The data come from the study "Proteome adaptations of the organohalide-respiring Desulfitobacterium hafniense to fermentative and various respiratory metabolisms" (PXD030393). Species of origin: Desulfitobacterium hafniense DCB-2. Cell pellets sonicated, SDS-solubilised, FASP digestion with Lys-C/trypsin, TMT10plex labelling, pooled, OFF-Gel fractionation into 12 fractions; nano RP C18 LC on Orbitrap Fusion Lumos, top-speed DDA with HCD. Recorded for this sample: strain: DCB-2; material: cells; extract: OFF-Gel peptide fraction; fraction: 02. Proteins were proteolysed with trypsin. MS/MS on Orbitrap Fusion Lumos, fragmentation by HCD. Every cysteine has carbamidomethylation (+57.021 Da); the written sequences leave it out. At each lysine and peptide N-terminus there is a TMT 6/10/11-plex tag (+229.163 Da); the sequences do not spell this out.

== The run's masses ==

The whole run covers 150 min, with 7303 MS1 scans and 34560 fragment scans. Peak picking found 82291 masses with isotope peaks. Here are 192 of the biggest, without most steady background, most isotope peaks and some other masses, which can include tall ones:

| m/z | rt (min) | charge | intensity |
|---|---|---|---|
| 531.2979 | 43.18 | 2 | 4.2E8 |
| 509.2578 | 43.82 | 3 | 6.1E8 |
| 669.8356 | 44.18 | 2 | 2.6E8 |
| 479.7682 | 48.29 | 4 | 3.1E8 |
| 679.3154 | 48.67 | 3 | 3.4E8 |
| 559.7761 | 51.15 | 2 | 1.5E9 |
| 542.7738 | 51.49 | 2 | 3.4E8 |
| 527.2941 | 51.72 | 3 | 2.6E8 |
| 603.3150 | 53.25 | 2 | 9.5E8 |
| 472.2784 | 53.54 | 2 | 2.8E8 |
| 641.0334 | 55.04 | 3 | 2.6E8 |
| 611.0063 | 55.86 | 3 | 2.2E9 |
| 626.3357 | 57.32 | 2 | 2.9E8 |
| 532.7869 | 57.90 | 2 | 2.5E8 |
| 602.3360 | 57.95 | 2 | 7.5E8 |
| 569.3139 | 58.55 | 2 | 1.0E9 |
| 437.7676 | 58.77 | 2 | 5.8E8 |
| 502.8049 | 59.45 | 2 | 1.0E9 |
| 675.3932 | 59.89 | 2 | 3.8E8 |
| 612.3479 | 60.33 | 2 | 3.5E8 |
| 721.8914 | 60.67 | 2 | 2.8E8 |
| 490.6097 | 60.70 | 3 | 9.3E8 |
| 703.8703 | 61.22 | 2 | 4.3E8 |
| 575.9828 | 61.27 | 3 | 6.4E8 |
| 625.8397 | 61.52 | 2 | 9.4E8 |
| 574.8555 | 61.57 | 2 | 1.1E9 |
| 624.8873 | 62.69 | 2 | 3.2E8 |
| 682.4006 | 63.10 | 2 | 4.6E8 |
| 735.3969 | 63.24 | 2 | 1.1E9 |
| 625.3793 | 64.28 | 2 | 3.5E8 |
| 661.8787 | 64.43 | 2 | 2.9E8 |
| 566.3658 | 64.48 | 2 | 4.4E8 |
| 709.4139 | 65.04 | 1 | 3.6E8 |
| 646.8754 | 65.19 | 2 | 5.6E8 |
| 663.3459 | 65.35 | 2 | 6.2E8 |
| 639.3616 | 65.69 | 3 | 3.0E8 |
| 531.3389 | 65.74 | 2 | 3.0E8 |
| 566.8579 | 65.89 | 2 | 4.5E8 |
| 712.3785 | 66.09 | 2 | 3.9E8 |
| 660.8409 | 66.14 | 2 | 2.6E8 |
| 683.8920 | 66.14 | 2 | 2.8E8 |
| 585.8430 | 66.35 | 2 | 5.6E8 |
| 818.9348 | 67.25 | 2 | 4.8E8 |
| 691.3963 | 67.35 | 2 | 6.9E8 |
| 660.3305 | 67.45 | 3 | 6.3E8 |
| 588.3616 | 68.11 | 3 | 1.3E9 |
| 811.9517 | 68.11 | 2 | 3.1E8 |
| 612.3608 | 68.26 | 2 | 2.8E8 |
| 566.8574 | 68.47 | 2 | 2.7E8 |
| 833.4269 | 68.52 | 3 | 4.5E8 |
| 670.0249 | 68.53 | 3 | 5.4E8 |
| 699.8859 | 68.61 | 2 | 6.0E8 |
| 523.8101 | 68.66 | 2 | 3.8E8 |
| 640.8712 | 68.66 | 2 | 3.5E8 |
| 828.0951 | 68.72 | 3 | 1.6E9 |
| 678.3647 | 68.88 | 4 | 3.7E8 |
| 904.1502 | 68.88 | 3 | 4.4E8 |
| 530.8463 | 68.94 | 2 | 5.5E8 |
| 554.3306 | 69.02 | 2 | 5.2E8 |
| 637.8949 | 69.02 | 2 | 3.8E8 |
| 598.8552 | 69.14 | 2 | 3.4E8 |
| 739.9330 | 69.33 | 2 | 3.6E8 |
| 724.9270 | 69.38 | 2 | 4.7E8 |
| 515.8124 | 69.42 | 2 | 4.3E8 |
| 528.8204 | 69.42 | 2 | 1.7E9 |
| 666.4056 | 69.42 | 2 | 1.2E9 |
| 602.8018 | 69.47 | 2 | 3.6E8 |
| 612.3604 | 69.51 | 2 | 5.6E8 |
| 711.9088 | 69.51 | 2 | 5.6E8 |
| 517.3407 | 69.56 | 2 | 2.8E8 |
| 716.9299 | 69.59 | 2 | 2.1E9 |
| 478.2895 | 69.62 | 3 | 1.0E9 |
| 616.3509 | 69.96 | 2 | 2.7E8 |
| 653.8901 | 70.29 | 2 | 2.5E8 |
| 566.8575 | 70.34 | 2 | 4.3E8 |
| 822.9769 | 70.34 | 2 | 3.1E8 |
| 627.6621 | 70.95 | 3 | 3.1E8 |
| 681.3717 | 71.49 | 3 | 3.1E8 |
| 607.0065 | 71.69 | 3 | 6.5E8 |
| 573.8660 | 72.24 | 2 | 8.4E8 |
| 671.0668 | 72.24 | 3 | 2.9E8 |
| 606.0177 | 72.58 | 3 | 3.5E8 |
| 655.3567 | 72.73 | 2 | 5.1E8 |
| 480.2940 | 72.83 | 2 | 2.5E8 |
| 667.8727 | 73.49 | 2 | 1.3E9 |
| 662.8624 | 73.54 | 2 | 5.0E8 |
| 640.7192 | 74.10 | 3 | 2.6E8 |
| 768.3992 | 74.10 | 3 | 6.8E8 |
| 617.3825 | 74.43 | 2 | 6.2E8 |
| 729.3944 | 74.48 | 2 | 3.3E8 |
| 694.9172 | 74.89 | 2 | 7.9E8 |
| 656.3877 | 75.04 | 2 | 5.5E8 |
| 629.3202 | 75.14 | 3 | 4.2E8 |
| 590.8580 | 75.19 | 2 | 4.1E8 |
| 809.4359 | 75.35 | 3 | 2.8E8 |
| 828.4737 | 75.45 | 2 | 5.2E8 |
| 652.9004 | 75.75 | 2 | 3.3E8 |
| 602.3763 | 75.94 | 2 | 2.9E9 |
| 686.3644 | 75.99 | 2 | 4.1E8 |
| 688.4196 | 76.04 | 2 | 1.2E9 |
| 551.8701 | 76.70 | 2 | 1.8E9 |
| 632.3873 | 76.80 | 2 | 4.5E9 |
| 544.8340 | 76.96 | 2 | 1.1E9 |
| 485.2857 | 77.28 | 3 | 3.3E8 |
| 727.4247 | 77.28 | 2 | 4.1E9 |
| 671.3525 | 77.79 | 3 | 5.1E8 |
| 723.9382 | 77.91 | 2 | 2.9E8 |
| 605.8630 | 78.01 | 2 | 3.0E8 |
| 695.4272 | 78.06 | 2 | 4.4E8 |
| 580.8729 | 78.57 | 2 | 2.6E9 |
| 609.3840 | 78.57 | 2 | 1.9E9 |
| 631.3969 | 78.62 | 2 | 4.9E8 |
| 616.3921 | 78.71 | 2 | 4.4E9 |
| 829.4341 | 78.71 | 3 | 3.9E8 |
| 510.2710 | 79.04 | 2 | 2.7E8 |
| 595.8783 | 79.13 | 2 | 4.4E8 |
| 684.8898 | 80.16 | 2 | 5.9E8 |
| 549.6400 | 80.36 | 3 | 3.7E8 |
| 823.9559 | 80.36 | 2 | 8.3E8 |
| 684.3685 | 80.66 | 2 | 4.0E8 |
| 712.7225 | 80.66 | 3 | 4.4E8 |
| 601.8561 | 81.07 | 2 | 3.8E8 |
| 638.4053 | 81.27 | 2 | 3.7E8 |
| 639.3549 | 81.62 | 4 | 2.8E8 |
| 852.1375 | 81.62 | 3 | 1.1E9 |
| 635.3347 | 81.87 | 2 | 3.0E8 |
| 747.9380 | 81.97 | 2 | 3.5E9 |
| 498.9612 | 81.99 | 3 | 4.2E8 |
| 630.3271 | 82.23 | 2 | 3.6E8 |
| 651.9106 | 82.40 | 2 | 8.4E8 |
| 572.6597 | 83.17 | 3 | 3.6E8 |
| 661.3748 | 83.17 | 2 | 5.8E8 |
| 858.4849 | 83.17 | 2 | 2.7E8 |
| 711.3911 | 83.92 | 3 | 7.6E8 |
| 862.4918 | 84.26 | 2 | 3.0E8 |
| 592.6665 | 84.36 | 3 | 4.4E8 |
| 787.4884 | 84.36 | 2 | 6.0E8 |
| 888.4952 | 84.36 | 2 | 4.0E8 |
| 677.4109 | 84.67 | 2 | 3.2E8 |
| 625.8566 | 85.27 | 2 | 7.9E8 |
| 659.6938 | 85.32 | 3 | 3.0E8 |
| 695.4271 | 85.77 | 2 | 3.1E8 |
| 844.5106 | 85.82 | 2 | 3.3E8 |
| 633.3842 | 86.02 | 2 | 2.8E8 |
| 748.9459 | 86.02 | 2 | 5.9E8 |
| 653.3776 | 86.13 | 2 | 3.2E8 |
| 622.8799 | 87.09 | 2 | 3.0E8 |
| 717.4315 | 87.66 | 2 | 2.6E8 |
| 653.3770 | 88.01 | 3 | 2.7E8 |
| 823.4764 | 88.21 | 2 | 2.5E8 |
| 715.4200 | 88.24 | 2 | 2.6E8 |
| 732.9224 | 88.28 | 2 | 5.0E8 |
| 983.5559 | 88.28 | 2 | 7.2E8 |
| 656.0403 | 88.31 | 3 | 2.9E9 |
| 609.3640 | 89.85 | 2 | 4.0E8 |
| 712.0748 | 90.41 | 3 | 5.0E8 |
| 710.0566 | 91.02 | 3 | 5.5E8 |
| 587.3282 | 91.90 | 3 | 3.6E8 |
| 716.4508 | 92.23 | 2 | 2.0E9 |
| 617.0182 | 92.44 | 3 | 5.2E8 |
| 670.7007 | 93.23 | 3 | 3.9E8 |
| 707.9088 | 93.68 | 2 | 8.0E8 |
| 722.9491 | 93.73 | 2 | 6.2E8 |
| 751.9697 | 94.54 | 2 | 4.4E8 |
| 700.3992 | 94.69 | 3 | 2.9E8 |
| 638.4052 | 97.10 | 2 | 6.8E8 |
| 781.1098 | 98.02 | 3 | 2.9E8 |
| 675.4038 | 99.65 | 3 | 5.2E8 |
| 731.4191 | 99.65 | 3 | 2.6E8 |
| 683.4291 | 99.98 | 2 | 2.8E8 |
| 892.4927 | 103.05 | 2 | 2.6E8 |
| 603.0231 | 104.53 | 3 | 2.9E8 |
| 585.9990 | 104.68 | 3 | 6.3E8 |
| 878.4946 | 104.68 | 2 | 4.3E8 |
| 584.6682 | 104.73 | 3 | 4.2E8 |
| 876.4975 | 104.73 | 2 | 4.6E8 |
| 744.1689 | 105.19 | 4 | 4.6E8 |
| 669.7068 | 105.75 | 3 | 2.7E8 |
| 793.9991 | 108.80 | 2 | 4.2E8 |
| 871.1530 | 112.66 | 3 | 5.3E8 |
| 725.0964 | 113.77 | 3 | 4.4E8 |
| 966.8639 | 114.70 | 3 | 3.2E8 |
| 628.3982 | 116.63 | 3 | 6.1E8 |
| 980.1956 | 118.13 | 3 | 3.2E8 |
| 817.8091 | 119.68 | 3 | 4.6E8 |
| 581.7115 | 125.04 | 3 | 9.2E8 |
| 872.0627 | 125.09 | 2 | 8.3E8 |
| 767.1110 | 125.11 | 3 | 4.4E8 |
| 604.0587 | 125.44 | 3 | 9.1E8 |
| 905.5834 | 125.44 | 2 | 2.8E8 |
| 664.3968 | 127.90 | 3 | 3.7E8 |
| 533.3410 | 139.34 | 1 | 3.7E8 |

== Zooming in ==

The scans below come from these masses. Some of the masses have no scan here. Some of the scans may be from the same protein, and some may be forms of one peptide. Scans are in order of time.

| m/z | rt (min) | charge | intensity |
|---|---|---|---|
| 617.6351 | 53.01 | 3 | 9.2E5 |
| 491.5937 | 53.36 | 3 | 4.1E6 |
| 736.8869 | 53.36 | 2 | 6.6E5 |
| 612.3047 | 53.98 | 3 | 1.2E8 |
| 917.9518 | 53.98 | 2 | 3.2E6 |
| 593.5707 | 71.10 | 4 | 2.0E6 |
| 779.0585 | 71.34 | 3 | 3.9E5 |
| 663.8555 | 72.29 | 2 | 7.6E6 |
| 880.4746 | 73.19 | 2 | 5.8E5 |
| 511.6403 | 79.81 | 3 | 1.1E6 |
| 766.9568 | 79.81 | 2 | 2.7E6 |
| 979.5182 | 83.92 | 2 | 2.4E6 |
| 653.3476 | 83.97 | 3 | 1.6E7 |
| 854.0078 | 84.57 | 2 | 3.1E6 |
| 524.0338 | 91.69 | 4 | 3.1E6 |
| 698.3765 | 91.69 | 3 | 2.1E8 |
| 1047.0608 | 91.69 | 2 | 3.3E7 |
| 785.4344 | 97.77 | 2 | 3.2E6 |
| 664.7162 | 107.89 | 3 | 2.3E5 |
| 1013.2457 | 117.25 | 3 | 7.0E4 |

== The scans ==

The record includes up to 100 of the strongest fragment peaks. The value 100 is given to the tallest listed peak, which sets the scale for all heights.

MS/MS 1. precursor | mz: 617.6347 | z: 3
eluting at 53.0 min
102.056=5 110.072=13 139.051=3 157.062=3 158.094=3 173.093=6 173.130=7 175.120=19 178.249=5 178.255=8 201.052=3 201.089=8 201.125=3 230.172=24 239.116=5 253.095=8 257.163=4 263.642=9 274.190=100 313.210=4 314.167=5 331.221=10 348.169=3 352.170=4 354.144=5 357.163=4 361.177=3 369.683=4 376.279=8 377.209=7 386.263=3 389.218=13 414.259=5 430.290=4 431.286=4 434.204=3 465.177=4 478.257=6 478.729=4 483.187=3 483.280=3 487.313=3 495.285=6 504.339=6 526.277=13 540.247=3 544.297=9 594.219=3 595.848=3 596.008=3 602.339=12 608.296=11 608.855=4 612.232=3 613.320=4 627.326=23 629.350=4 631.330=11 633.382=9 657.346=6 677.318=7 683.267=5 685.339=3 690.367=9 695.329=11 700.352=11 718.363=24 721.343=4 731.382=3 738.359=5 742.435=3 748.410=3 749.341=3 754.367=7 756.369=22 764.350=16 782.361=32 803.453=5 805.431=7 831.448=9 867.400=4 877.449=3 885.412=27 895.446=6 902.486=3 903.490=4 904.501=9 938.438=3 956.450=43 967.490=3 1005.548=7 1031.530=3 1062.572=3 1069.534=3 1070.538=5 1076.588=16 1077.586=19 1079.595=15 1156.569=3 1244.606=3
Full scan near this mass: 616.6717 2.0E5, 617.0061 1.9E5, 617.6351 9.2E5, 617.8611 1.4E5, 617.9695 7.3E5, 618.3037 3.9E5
Annotation: 102.056 [imm E], 110.072 [imm H], 158.094 [y1-NH3], 173.093 [internal-AE-CO], 173.130 [internal-SI-CO], 175.120 [y1], 201.089 [internal-AE], 201.125 [internal-SI], 230.172 [whole tag], 239.116 [internal-TH], 253.095 [internal-HD], 257.163 [y2-NH3], 263.642 [y4 2+], 274.190 [y2], 314.167 [y5 2+], 354.144 [internal-THD], 369.683 [y6-H2O 2+], 389.218 [y3], 434.204 [y7-H2O 2+], 478.729 [y8 2+], 483.187 [internal-ETHD], 526.277 [y4], 608.296 [b3], 627.326 [y5], 677.318 [b4-H2O], 695.329 [b4], 721.343 [y13-NH3 2+], 738.359 [y6-H2O], 754.367 [a5], 756.369 [y6], 764.350 [b5-H2O], 782.361 [b5], 867.400 [y7-H2O], 885.412 [y7], 895.446 [b6], 938.438 [y8-H2O], 956.450 [y8], 1069.534 [y9], 1156.569 [y10]
Possible identities:
#1 M(+31.99)TNSSIAEETHDVR, leaning, 80%

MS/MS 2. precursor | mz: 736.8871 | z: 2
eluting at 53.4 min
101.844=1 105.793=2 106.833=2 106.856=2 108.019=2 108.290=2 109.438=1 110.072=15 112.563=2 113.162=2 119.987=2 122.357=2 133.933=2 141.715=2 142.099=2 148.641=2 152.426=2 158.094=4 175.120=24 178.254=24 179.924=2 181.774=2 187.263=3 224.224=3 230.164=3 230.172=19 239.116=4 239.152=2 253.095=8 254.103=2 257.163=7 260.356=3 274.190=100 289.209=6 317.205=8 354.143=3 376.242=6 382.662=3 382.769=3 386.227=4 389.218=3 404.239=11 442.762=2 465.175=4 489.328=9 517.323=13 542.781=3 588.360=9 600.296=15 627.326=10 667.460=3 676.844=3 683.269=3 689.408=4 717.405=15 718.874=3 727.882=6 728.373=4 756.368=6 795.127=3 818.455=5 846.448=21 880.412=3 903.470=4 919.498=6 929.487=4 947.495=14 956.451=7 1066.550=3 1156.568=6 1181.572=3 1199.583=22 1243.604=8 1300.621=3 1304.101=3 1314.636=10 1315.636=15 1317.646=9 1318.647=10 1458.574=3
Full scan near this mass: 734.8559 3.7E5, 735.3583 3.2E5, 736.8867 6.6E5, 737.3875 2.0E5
Annotation: 110.072 [imm H], 158.094 [y1-NH3], 175.120 [y1], 230.172 [whole tag], 239.116 [internal-TH], 253.095 [internal-HD], 257.163 [y2-NH3], 274.190 [y2], 289.209 [a1], 317.205 [b1], 354.143 [internal-THD], 376.242 [a2], 386.227 [b2-H2O], 389.218 [y3], 404.239 [b2], 489.328 [a3], 517.323 [b3], 542.781 [b8 2+], 588.360 [b4], 600.296 [b9 2+], 627.326 [y5], 689.408 [a5], 717.405 [b5], 727.882 [p-H2O 2+], 728.373 [p-NH3 2+], 756.368 [y6], 818.455 [a6], 846.448 [b6], 919.498 [a7], 929.487 [b7-H2O], 947.495 [b7], 956.451 [y8], 1066.550 [b8-H2O], 1156.568 [y10], 1181.572 [b9-H2O], 1199.583 [b9]
Possible identities:
#1 SSIAEETHDVR, confident, 99%

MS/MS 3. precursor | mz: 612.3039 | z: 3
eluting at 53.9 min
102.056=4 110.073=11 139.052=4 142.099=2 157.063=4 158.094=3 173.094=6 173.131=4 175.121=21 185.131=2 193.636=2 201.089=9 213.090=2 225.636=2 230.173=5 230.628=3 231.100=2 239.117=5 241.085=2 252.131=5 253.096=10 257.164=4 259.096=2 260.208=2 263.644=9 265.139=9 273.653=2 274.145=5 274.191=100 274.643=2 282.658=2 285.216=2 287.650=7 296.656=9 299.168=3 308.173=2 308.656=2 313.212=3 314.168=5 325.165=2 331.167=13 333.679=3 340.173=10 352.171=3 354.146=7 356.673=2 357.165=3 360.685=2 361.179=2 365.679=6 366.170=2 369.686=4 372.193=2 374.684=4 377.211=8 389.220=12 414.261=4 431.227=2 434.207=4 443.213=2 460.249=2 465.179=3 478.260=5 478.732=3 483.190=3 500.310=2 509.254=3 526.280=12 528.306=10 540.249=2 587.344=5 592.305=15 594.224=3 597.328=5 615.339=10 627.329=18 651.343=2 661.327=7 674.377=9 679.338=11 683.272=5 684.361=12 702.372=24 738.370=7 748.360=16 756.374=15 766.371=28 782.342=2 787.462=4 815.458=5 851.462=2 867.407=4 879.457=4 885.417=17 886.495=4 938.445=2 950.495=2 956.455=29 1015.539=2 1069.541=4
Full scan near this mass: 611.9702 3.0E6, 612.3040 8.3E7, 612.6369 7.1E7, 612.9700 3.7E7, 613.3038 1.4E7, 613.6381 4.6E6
Relative to scan 2, this peptide measures about 362.13 Da heavier. Shared peaks include that scan's y1, y2, y3, y5, y6 and y8. Moved by the same mass: scan 2's b1 to 679.338 (b4 here), b2 to 766.371 (b5 here), b3 to 879.457 (b6 here), b4 to 950.495 (b7 here).
Annotation: 102.056 [imm E], 110.073 [imm H], 158.094 [y1-NH3], 173.094 [internal-AE-CO], 175.121 [y1], 185.131 [internal-IA], 201.089 [internal-AE], 213.090 [internal-ET-H2O], 230.173 [whole tag], 231.100 [internal-ET], 239.117 [internal-TH], 241.085 [internal-EE-H2O], 253.096 [internal-HD], 257.164 [y2-NH3], 259.096 [internal-EE], 263.644 [y4 2+], 274.191 [y2], 314.168 [y5 2+], 354.146 [internal-THD], 369.686 [y6-H2O 2+], 372.193 [y3-NH3], 377.211 [b1], 389.220 [y3], 414.261 [b2-CH4SO], 434.207 [y7-H2O 2+], 443.213 [y7 2+], 460.249 [b2-H2O], 478.260 [b2], 478.732 [y8 2+], 483.190 [internal-ETHD], 509.254 [y4-NH3], 526.280 [y4], 528.306 [b3-CH4SO], 592.305 [b3], 615.339 [b4-CH4SO], 627.329 [y5], 651.343 [a4], 661.327 [b4-H2O], 679.338 [b4], 702.372 [b5-CH4SO], 738.370 [y6-H2O], 748.360 [b5-H2O], 756.374 [y6], 766.371 [b5], 815.458 [b6-CH4SO], 851.462 [a6], 867.407 [y7-H2O], 879.457 [b6], 885.417 [y7], 886.495 [b7-CH4SO], 938.445 [y8-H2O], 950.495 [b7], 956.455 [y8], 1015.539 [b8-CH4SO], 1069.541 [y9]
Possible identities:
#1 M(+15.99)TNSSIAEETHDVR, confident, 99%

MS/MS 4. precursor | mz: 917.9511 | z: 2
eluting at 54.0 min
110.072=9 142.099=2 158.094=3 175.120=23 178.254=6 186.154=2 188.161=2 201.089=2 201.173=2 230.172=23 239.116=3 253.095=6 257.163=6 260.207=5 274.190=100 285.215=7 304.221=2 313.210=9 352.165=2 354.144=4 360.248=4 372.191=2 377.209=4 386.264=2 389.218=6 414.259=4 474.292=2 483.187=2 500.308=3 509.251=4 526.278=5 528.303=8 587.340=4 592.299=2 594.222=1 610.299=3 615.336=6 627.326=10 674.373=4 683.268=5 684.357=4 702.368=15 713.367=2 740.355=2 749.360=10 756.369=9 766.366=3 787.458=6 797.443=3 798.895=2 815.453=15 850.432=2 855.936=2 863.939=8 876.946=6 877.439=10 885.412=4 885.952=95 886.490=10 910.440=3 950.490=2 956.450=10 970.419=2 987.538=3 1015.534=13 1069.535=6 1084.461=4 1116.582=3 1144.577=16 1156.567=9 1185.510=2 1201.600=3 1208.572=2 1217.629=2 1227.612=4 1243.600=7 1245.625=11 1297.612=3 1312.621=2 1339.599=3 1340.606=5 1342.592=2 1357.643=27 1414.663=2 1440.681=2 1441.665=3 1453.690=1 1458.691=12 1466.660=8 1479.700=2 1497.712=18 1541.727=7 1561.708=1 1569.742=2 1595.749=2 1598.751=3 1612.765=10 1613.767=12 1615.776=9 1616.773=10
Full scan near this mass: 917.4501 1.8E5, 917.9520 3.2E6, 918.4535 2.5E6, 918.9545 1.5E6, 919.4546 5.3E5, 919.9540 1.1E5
Same neutral mass as scan 3, at another charge and at about the same time. Recurring here: that scan's y2, y3, y4, y5, y6, y7, y8 and y9.
Annotation: 110.072 [imm H], 158.094 [y1-NH3], 175.120 [y1], 230.172 [whole tag], 257.163 [y2-NH3], 274.190 [y2], 352.165 [internal-HDV], 354.144 [internal-THD], 372.191 [y3-NH3], 377.209 [b1], 389.218 [y3], 414.259 [b2-CH4SO], 483.187 [internal-ETHD], 509.251 [y4-NH3], 526.278 [y4], 528.303 [b3-CH4SO], 592.299 [b3], 610.299 [y5-NH3], 615.336 [b4-CH4SO], 627.326 [y5], 702.368 [b5-CH4SO], 756.369 [y6], 766.366 [b5], 815.453 [b6-CH4SO], 885.412 [y7], 885.952 [p-CH4SO 2+], 886.490 [b7-CH4SO], 950.490 [b7], 956.450 [y8], 1015.534 [b8-CH4SO], 1069.535 [y9], 1144.577 [b9-CH4SO], 1156.567 [y10], 1208.572 [b9], 1243.600 [y11], 1245.625 [b10-CH4SO], 1340.606 [y12-NH3], 1357.643 [y12], 1440.681 [y13-H2O], 1441.665 [y13-NH3], 1458.691 [y13], 1497.712 [b12-CH4SO], 1561.708 [b12]
Possible identities:
#1 M(+15.99)TNSSIAEETHDVR, confident, 99%

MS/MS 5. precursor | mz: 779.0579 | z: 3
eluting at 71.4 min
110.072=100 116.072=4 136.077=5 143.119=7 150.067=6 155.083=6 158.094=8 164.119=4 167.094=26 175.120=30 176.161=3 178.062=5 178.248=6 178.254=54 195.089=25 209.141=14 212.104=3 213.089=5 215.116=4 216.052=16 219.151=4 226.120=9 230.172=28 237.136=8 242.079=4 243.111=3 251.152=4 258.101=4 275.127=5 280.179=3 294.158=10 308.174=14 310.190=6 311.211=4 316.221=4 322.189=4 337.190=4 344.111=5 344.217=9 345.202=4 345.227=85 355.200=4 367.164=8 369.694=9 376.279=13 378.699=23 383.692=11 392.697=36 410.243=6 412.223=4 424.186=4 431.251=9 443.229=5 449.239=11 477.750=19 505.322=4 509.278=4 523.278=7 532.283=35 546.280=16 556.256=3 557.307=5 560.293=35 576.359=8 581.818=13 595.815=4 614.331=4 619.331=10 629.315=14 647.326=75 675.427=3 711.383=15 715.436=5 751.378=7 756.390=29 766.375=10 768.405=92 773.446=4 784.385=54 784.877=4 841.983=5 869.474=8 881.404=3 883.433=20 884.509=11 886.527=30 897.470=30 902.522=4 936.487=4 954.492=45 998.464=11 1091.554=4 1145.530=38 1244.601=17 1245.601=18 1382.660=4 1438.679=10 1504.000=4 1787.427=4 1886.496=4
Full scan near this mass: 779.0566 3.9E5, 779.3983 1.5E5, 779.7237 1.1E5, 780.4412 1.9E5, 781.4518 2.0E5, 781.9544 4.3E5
Annotation: 110.072 [imm H], 155.083 [internal-GP], 158.094 [y1-NH3], 167.094 [internal-GH-CO], 175.120 [y1], 195.089 [internal-GH], 209.141 [internal-HV-CO], 212.104 [internal-GPG], 213.089 [internal-PD], 230.172 [whole tag], 237.136 [internal-HV], 251.152 [internal-HL], 294.158 [internal-GHV], 308.174 [internal-HLG], 316.221 [a1], 344.217 [b1], 345.227 [y3], 367.164 [internal-PGPD], 383.692 [b5-H2O 2+], 392.697 [b5 2+], 424.186 [internal-PGPDG], 431.251 [b2], 443.229 [y4-NH3], 449.239 [b6 2+], 477.750 [b7 2+], 546.280 [b8 2+], 557.307 [y5], 560.293 [b3], 595.815 [b9 2+], 614.331 [y6], 619.331 [a4], 629.315 [b4-H2O], 647.326 [b4], 711.383 [y7], 751.378 [y8-NH3], 756.390 [a5], 766.375 [b5-H2O], 768.405 [y8], 784.385 [b5], 869.474 [a6], 883.433 [y9], 897.470 [b6], 936.487 [b7-H2O], 954.492 [b7], 998.464 [y10], 1091.554 [b8], 1145.530 [y11], 1244.601 [y12], 1245.601 [y12 isotope], 1438.679 [y14]
Possible identities:
#1 NSESHLGHVFDDGPGPDGLR, fairly confident, 90%

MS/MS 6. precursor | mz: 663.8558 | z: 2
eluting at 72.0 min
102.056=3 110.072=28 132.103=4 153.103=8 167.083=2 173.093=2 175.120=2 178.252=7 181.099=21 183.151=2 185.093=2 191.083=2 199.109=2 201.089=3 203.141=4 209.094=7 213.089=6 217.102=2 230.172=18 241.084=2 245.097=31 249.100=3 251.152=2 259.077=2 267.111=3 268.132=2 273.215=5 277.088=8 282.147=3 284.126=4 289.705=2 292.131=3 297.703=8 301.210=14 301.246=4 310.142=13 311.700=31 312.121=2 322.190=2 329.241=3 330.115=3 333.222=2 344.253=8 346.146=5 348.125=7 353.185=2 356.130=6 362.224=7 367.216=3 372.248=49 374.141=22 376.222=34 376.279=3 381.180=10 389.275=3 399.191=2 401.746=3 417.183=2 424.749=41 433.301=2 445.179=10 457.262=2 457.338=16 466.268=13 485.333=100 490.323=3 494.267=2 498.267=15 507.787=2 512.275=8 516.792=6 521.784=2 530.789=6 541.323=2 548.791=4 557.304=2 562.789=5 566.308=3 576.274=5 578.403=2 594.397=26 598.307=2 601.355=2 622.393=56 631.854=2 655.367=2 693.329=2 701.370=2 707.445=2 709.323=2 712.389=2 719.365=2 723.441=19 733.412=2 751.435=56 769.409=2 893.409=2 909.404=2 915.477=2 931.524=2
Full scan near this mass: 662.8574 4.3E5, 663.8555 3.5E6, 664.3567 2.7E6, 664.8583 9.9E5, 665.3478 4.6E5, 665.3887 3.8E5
Annotation: 102.056 [imm E], 110.072 [imm H], 132.103 [y1], 173.093 [internal-EA-CO], 201.089 [internal-EA], 203.141 [y2], 217.102 [internal-PM(+15.99)-CO], 230.172 [whole tag], 245.097 [internal-PM(+15.99)], 249.100 [internal-HE-H2O], 251.152 [internal-LH], 259.077 [internal-M(+15.99)E-H2O], 267.111 [internal-HE], 273.215 [a1], 277.088 [internal-M(+15.99)E], 301.210 [b1], 322.190 [internal-ALH], 330.115 [internal-M(+15.99)EA-H2O], 344.253 [a2], 348.125 [internal-M(+15.99)EA], 356.130 [internal-EPM(+15.99)-H2O], 367.216 [b5-H2O 2+], 372.248 [b2], 374.141 [internal-EPM(+15.99)], 376.222 [b5 2+], 424.749 [b6 2+], 445.179 [internal-PM(+15.99)EA], 457.338 [a3], 485.333 [b3], 498.267 [b7 2+], 512.275 [y5-CH4SO], 562.789 [b8 2+], 576.274 [y5], 594.397 [a4], 598.307 [b9 2+], 622.393 [b4], 631.854 [p-CH4SO 2+], 723.441 [a5], 751.435 [b5], 931.524 [b7-CH4SO]
Possible identities:
#1 AALHEPM(+15.99)EAL, confident, 98%

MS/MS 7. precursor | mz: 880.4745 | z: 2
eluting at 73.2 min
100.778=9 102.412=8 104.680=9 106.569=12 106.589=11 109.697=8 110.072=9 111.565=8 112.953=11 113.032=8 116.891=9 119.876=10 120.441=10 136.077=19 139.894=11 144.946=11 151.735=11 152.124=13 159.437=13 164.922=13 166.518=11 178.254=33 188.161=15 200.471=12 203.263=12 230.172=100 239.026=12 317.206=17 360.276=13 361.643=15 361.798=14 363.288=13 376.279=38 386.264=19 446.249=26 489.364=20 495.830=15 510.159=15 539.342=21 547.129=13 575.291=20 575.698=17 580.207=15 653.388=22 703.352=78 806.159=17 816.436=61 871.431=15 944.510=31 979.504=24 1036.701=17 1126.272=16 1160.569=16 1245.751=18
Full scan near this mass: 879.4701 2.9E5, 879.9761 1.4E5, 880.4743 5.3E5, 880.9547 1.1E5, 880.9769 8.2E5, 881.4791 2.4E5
Annotation: 136.077 [imm Y], 230.172 [whole tag], 317.206 [b1], 376.279 [y1], 446.249 [b2], 539.342 [y2], 575.291 [b3], 653.388 [y3], 703.352 [b4], 816.436 [b5], 944.510 [y5], 979.504 [b6]
Possible identities:
#1 SEEQLYQNYK, confident, 99%

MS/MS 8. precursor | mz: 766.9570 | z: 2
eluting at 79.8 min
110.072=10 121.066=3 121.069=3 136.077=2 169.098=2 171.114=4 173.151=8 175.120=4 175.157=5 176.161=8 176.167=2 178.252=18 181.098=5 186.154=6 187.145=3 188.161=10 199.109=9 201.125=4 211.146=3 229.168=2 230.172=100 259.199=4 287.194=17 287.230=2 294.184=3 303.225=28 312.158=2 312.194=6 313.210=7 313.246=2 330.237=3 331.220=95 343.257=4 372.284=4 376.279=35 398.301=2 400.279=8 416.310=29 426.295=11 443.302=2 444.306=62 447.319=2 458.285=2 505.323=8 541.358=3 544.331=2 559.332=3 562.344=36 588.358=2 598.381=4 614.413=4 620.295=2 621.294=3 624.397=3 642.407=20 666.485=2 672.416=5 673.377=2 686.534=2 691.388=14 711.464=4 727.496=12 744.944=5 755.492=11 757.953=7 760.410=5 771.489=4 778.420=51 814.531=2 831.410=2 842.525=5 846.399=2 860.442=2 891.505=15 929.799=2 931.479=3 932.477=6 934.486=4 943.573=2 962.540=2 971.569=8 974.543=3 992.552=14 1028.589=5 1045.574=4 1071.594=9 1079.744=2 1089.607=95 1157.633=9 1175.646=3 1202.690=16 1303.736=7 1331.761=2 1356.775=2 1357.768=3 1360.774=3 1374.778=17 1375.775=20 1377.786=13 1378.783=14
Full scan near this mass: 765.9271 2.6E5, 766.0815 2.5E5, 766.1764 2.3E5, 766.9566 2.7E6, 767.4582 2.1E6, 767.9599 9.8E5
Annotation: 171.114 [internal-PT-CO], 181.098 [internal-PT-H2O], 199.109 [internal-PT], 201.125 [internal-IS], 211.146 [internal-LP], 230.172 [whole tag], 294.184 [internal-LPT-H2O], 303.225 [a1], 312.194 [internal-LPT], 331.220 [b1], 376.279 [y1], 416.310 [a2], 426.295 [b2-H2O], 444.306 [b2], 505.323 [y2], 541.358 [b3], 544.331 [y3-H2O], 562.344 [y3], 614.413 [a4], 624.397 [b4-H2O], 642.407 [b4], 673.377 [y4-H2O], 691.388 [y4], 727.496 [a5], 755.492 [b5], 757.953 [p-H2O 2+], 760.410 [y5-H2O], 778.420 [y5], 814.531 [a6], 842.525 [b6], 891.505 [y6], 943.573 [a7], 971.569 [b7], 974.543 [y7-H2O], 992.552 [y7], 1028.589 [b8], 1071.594 [y8-H2O], 1089.607 [y8], 1157.633 [b9], 1202.690 [y9]
Possible identities:
#1 TLPTISEGEK, confident, 99%

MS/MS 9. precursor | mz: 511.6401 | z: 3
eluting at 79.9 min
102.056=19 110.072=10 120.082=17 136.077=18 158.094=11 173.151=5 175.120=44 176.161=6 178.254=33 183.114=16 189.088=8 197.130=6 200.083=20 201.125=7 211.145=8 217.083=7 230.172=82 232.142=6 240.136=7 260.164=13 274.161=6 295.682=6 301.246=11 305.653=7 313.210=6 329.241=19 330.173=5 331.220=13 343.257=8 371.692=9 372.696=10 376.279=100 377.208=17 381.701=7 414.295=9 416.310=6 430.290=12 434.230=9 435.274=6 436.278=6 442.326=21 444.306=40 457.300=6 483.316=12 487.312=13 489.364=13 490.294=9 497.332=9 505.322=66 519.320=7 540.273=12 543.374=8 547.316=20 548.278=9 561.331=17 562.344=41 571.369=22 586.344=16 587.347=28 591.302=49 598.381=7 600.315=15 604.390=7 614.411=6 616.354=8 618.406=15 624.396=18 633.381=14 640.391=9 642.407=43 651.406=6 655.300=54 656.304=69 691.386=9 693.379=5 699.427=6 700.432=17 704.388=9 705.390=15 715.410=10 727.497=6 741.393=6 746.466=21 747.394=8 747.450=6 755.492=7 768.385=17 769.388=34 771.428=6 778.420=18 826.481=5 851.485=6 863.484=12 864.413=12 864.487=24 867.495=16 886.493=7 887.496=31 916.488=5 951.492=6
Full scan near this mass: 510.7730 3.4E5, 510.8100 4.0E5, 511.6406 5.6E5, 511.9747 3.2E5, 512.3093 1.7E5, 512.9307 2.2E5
The same neutral mass as scan 8, in a different charge state and at about the same time. Shared peaks include scan 8's b2, b4, b5, y1, y2, y3, y4 and y5.
Annotation: 102.056 [imm E], 230.172 [whole tag], 331.220 [b1], 376.279 [y1], 416.310 [a2], 444.306 [b2], 487.312 [y2-H2O], 505.322 [y2], 562.344 [y3], 614.411 [a4], 624.396 [b4-H2O], 642.407 [b4], 691.386 [y4], 727.497 [a5], 755.492 [b5], 778.420 [y5]
Possible identities:
#1 TLPTISEGEK, confident, 99%

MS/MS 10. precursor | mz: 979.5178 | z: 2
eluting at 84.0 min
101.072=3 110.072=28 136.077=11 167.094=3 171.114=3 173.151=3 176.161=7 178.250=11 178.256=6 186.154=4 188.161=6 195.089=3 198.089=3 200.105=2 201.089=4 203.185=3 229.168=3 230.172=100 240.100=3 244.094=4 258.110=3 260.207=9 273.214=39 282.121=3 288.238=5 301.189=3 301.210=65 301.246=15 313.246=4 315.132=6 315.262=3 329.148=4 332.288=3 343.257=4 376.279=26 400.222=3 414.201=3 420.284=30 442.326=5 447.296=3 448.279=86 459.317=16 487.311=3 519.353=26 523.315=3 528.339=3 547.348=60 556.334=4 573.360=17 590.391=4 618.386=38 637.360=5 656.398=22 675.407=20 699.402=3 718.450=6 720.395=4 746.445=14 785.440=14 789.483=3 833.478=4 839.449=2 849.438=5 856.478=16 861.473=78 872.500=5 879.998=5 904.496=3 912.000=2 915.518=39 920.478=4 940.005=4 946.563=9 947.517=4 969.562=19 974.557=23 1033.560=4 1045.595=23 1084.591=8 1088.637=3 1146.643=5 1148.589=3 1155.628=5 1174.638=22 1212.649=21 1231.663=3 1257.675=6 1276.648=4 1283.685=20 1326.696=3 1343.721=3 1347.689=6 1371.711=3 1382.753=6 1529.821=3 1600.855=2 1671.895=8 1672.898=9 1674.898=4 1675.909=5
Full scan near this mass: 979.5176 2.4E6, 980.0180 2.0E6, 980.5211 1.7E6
Annotation: 171.114 [internal-VA], 200.105 [internal-AGA], 201.089 [internal-AE], 230.172 [whole tag], 244.094 [internal-GAD], 273.214 [a1], 301.210 [b1], 315.132 [internal-AGAD], 376.279 [y1], 420.284 [a2], 448.279 [b2], 459.317 [y2-CH4SO], 519.353 [a3], 523.315 [y2], 547.348 [b3], 573.360 [y3-CH4SO], 590.391 [a4], 618.386 [b4], 637.360 [y3], 675.407 [b5], 718.450 [a6], 720.395 [y4-CH4SO], 746.445 [b6], 833.478 [a7], 849.438 [y5-CH4SO], 861.473 [b7], 920.478 [y6-CH4SO], 946.563 [a8], 947.517 [p-CH4SO 2+], 974.557 [b8], 1033.560 [y7-CH4SO], 1045.595 [b9], 1146.643 [a10], 1148.589 [y8-CH4SO], 1174.638 [b10], 1257.675 [b11-CH4SO], 1276.648 [y10-CH4SO], 1347.689 [y11-CH4SO]
Possible identities:
#1 AFVAGADIAEM(+15.99)NM(+15.99)K, confident, 99%

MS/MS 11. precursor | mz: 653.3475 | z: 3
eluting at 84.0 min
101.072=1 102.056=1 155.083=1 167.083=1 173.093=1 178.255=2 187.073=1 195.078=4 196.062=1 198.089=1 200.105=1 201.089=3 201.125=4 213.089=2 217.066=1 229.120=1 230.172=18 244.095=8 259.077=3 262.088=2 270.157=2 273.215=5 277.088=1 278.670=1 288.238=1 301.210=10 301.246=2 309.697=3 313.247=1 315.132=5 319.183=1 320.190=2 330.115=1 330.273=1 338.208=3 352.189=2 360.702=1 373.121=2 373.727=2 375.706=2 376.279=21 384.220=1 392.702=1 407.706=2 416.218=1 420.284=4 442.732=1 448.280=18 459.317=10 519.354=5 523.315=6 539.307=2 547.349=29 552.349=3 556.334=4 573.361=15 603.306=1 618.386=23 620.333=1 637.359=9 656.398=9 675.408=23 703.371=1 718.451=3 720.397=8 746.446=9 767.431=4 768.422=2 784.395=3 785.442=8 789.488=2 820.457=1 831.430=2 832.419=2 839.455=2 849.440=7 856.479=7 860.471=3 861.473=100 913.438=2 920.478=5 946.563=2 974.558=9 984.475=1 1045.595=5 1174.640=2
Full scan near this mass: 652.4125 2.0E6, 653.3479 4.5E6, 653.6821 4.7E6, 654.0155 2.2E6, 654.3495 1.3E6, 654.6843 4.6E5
Same neutral mass as scan 10, in a different charge state and at about the same time. Recurring here: scan 10's b6, b7, b8, b9, b10, y1, y2 and y3.
Annotation: 102.056 [imm E], 173.093 [internal-AE-CO], 187.073 [internal-AD], 200.105 [internal-AGA], 201.089 [internal-AE], 201.125 [internal-DI-CO], 229.120 [internal-DI], 230.172 [whole tag], 244.095 [internal-GAD], 259.077 [internal-EM(+15.99)-H2O], 262.088 [internal-M(+15.99)N], 273.215 [a1], 277.088 [internal-EM(+15.99)], 301.210 [b1], 315.132 [internal-AGAD], 319.183 [y3 2+], 360.702 [y4-CH4SO 2+], 376.279 [y1], 392.702 [y4 2+], 420.284 [a2], 448.280 [b2], 459.317 [y2-CH4SO], 519.354 [a3], 523.315 [y2], 547.349 [b3], 573.361 [y3-CH4SO], 618.386 [b4], 620.333 [y3-NH3], 637.359 [y3], 675.408 [b5], 718.451 [a6], 720.397 [y4-CH4SO], 746.446 [b6], 784.395 [y4], 849.440 [y5-CH4SO], 861.473 [b7], 913.438 [y5], 920.478 [y6-CH4SO], 946.563 [a8], 974.558 [b8], 984.475 [y6], 1045.595 [b9], 1174.640 [b10]
Possible identities:
#1 AFVAGADIAEM(+15.99)NM(+15.99)K, confident, 99%

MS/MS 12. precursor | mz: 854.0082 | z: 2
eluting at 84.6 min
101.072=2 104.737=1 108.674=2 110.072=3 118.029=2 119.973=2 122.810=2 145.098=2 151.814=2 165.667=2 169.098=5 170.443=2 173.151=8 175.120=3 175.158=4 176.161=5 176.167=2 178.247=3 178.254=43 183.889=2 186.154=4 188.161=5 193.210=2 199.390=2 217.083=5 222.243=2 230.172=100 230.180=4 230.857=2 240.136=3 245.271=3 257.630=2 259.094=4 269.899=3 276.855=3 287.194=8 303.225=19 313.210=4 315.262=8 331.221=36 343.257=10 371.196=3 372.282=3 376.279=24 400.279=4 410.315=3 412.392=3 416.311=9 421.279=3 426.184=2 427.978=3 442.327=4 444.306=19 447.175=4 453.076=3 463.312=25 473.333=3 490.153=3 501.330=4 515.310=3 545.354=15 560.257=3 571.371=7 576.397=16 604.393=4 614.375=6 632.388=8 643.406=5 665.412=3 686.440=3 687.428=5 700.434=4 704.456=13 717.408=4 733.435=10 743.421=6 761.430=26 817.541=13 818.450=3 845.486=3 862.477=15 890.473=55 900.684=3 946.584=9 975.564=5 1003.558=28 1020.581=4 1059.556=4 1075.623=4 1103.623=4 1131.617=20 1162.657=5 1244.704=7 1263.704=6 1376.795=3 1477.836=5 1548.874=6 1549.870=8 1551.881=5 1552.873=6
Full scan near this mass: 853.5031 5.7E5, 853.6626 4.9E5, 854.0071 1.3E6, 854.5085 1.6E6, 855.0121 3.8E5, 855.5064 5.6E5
Annotation: 101.072 [imm Q], 217.083 [internal-SE], 230.172 [whole tag], 259.094 [internal-EE], 303.225 [a1], 331.221 [b1], 371.196 [internal-EIQ], 376.279 [y1], 416.311 [a2], 444.306 [b2], 447.175 [internal-TSEE], 463.312 [y2], 545.354 [b3], 576.397 [y3], 604.393 [a4], 614.375 [b4-H2O], 632.388 [b4], 686.440 [y4-H2O], 687.428 [y4-NH3], 704.456 [y4], 733.435 [a5], 743.421 [b5-H2O], 761.430 [b5], 817.541 [y5], 845.486 [p-NH3 2+], 862.477 [a6], 890.473 [b6], 946.584 [y6], 975.564 [a7], 1003.558 [b7], 1075.623 [y7], 1103.623 [a8], 1131.617 [b8], 1162.657 [y8], 1244.704 [b9], 1263.704 [y9], 1376.795 [y10]
Possible identities:
#1 TITSEEIQLSK, confident, 99%

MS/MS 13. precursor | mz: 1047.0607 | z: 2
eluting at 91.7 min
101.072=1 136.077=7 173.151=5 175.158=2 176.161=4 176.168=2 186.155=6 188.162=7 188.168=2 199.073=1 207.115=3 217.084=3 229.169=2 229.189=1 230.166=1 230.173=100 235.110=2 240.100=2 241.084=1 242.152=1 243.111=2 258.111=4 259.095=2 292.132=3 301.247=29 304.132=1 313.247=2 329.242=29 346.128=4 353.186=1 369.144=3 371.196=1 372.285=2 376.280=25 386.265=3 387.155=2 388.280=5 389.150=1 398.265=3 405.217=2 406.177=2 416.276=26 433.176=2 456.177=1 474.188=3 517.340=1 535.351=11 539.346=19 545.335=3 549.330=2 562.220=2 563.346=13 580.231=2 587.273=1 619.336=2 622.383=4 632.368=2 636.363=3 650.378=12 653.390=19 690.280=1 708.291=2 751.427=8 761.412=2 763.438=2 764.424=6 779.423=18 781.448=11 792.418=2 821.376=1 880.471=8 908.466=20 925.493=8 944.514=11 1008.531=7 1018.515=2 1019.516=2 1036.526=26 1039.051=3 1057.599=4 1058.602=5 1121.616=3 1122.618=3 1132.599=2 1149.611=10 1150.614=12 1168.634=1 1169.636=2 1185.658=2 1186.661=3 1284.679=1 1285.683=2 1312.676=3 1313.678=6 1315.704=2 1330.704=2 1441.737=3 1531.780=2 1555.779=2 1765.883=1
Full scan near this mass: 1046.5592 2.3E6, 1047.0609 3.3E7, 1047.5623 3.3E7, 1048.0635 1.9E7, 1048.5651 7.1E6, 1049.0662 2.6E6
Against scan 7, the neutral mass is about 333.17 Da heavier. Recurring here: that scan's y1, y2, y3 and y5. Shifted by that mass: that scan's b1 to 650.378 (b4 here), b2 to 779.423 (b5 here), b3 to 908.466 (b6 here), b4 to 1036.526 (b7 here), b5 to 1149.611 (b8 here).
Annotation: 101.072 [imm Q], 136.077 [imm Y], 199.073 [internal-SE-H2O], 207.115 [internal-SF-CO], 217.084 [internal-SE], 230.173 [whole tag], 235.110 [internal-SF], 240.100 [internal-EQ-H2O], 241.084 [internal-EE-H2O], 242.152 [internal-QL], 243.111 [internal-QN], 258.111 [internal-EQ], 259.095 [internal-EE], 292.132 [internal-YQ], 301.247 [a1], 329.242 [b1], 346.128 [internal-SEE], 353.186 [internal-EQL-H2O], 369.144 [internal-EEQ-H2O], 371.196 [internal-EQL], 376.280 [y1], 387.155 [internal-EEQ], 388.280 [a2], 398.265 [b2-H2O], 405.217 [internal-QLY], 406.177 [internal-YQN], 416.276 [b2], 474.188 [internal-SEEQ], 535.351 [a3], 539.346 [y2], 545.335 [b3-H2O], 563.346 [b3], 622.383 [a4], 632.368 [b4-H2O], 636.363 [y3-NH3], 650.378 [b4], 653.390 [y3], 751.427 [a5], 761.412 [b5-H2O], 763.438 [y4-H2O], 764.424 [y4-NH3], 779.423 [b5], 781.448 [y4], 880.471 [a6], 908.466 [b6], 944.514 [y5], 1008.531 [a7], 1018.515 [b7-H2O], 1019.516 [b7-H2O isotope], 1036.526 [b7], 1057.599 [y6], 1058.602 [y6 isotope], 1121.616 [a8], 1122.618 [a8 isotope], 1149.611 [b8], 1150.614 [b8 isotope], 1168.634 [y7-NH3], 1169.636 [y7-NH3 isotope], 1185.658 [y7], 1186.661 [y7 isotope], 1284.679 [a9], 1312.676 [b9]
Possible identities:
#1 VSFSEEQLYQNYK, confident, 99%

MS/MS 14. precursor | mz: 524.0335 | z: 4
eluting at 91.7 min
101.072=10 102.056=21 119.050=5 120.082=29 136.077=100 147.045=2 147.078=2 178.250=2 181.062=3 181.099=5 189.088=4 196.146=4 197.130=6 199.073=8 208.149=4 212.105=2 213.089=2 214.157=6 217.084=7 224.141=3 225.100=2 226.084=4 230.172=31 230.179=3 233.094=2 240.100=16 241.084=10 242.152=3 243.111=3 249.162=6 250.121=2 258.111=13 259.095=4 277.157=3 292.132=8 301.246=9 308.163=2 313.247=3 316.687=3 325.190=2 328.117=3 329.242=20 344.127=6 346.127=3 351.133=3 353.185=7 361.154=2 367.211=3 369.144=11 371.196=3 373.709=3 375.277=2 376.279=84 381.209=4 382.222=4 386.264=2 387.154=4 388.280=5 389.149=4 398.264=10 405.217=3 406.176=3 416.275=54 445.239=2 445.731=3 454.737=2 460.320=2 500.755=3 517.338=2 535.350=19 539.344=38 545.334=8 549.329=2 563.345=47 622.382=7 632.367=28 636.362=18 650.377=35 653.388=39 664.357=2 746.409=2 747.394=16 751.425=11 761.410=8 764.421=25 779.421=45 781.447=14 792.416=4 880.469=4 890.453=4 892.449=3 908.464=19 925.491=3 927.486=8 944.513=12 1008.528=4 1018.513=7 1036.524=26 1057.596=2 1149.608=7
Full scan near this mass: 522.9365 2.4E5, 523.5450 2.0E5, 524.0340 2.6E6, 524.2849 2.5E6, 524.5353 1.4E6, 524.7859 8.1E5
The same neutral mass as scan 13, at another charge and at about the same time. Shared peaks include that scan's b7, b8, y1, y2, y3, y4, y5 and y6.
Annotation: 101.072 [imm Q], 102.056 [imm E], 120.082 [imm F], 136.077 [imm Y], 189.088 [internal-SE-CO], 199.073 [internal-SE-H2O], 214.157 [internal-QL-CO], 217.084 [internal-SE], 230.172 [whole tag], 240.100 [internal-EQ-H2O], 241.084 [internal-EE-H2O], 242.152 [internal-QL], 243.111 [internal-QN], 249.162 [internal-LY-CO], 258.111 [internal-EQ], 259.095 [internal-EE], 277.157 [internal-LY], 292.132 [internal-YQ], 301.246 [a1], 328.117 [internal-SEE-H2O], 329.242 [b1], 346.127 [internal-SEE], 353.185 [internal-EQL-H2O], 369.144 [internal-EEQ-H2O], 371.196 [internal-EQL], 376.279 [y1], 387.154 [internal-EEQ], 388.280 [a2], 398.264 [b2-H2O], 405.217 [internal-QLY], 406.176 [internal-YQN], 416.275 [b2], 535.350 [a3], 539.344 [y2], 545.334 [b3-H2O], 563.345 [b3], 622.382 [a4], 632.367 [b4-H2O], 636.362 [y3-NH3], 650.377 [b4], 653.388 [y3], 751.425 [a5], 761.410 [b5-H2O], 764.421 [y4-NH3], 779.421 [b5], 781.447 [y4], 880.469 [a6], 890.453 [b6-H2O], 908.464 [b6], 927.486 [y5-NH3], 944.513 [y5], 1008.528 [a7], 1018.513 [b7-H2O], 1036.524 [b7], 1057.596 [y6], 1149.608 [b8]
Possible identities:
#1 VSFSEEQLYQNYK, confident, 99%

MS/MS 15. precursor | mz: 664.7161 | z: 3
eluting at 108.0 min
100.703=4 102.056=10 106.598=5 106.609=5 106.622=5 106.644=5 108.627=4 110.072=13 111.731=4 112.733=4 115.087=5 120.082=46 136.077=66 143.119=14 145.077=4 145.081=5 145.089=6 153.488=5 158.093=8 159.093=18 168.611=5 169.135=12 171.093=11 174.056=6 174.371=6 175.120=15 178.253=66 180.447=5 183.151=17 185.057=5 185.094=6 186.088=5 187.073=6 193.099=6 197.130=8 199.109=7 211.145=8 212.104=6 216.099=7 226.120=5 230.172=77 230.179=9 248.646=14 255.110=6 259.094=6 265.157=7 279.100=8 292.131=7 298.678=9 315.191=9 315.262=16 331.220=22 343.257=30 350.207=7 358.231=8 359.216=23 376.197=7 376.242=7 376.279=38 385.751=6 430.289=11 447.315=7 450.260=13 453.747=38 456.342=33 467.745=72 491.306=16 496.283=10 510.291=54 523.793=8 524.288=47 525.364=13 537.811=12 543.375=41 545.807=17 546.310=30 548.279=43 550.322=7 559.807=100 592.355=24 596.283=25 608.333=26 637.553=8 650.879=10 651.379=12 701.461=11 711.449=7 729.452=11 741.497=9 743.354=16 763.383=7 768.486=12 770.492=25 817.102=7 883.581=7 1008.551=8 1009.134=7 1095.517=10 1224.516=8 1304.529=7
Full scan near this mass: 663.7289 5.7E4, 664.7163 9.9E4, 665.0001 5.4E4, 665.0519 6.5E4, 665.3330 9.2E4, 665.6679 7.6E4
Annotation: nothing assigned
Possible identities: no confident match

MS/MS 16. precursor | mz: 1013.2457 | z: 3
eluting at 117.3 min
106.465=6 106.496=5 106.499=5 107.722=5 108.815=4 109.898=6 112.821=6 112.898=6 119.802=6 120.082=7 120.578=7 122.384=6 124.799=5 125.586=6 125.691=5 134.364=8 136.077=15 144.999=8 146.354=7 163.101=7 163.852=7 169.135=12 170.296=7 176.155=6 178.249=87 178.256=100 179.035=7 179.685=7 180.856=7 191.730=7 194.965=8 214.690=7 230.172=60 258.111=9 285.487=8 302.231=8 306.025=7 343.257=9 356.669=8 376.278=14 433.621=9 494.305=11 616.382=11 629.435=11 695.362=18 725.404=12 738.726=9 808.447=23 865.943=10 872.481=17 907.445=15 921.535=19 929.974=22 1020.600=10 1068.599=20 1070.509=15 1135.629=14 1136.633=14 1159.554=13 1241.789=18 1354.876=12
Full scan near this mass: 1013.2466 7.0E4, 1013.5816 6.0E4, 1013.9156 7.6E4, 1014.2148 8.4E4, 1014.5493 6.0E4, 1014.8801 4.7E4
Annotation: 136.077 [imm Y], 230.172 [whole tag], 376.278 [y1], 629.435 [y3], 695.362 [b4], 808.447 [b5], 921.535 [b6], 1020.600 [b7], 1135.629 [b8], 1136.633 [b8 isotope], 1241.789 [y9], 1354.876 [y10]
Possible identities:
#1 TYSNILVDYQEQIALVTIDRPK, fairly confident, 90%

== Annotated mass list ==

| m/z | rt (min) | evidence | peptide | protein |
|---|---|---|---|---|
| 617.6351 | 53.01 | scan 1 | M(+31.99)TNSSIAEETHDVR (uncertain) | atpG, if the peptide is right |
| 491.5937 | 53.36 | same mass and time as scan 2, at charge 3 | SSIAEETHDVR | atpG |
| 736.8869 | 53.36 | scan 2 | SSIAEETHDVR | atpG |
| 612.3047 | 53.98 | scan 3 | M(+15.99)TNSSIAEETHDVR | atpG |
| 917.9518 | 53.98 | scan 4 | M(+15.99)TNSSIAEETHDVR | atpG |
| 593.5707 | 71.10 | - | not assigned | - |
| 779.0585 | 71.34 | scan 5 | NSESHLGHVFDDGPGPDGLR | msrB |
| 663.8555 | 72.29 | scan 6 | AALHEPM(+15.99)EAL | rplA |
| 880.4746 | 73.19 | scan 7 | SEEQLYQNYK | rplA |
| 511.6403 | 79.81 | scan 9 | TLPTISEGEK | Sigma54 specific transcriptional regulator, Fis family (B8G0V4) |
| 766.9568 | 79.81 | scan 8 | TLPTISEGEK | Sigma54 specific transcriptional regulator, Fis family (B8G0V4) |
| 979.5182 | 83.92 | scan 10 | AFVAGADIAEM(+15.99)NM(+15.99)K | short-chain-enoyl-CoA hydratase (B8FXG0) |
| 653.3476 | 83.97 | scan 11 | AFVAGADIAEM(+15.99)NM(+15.99)K | short-chain-enoyl-CoA hydratase (B8FXG0) |
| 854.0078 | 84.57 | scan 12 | TITSEEIQLSK | Sigma54 specific transcriptional regulator, Fis family (B8G0V4) |
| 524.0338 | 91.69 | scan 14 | VSFSEEQLYQNYK | rplA |
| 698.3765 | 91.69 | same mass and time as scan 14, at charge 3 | VSFSEEQLYQNYK | rplA |
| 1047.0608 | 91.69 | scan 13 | VSFSEEQLYQNYK | rplA |
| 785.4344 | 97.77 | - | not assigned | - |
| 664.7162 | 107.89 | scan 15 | not assigned | - |
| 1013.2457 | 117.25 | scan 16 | TYSNILVDYQEQIALVTIDRPK | short-chain-enoyl-CoA hydratase (B8FXG0) |

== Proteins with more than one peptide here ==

- Scans 2, 3 and 4: 2 peptides of ATP synthase gamma chain (atpG, B8FZ35). These scans cover residues 98-111 of its 281 residues. Scan 1 may belong here too.
- Scans 6, 7, 13 and 14: 3 peptides of Large ribosomal subunit protein uL1 (rplA, B8G1V1). These scans cover residues 18-27 and 178-190 of its 230 residues.
- Scans 8, 9 and 12: 2 peptides of Sigma54 specific transcriptional regulator, Fis family (Dhaf_0306, B8G0V4). These scans cover residues 53-62 and 285-295 of its 657 residues.
- Scans 10, 11 and 16: 2 peptides of short-chain-enoyl-CoA hydratase (Dhaf_2856, B8FXG0). These scans cover residues 2-23 and 61-74 of its 260 residues.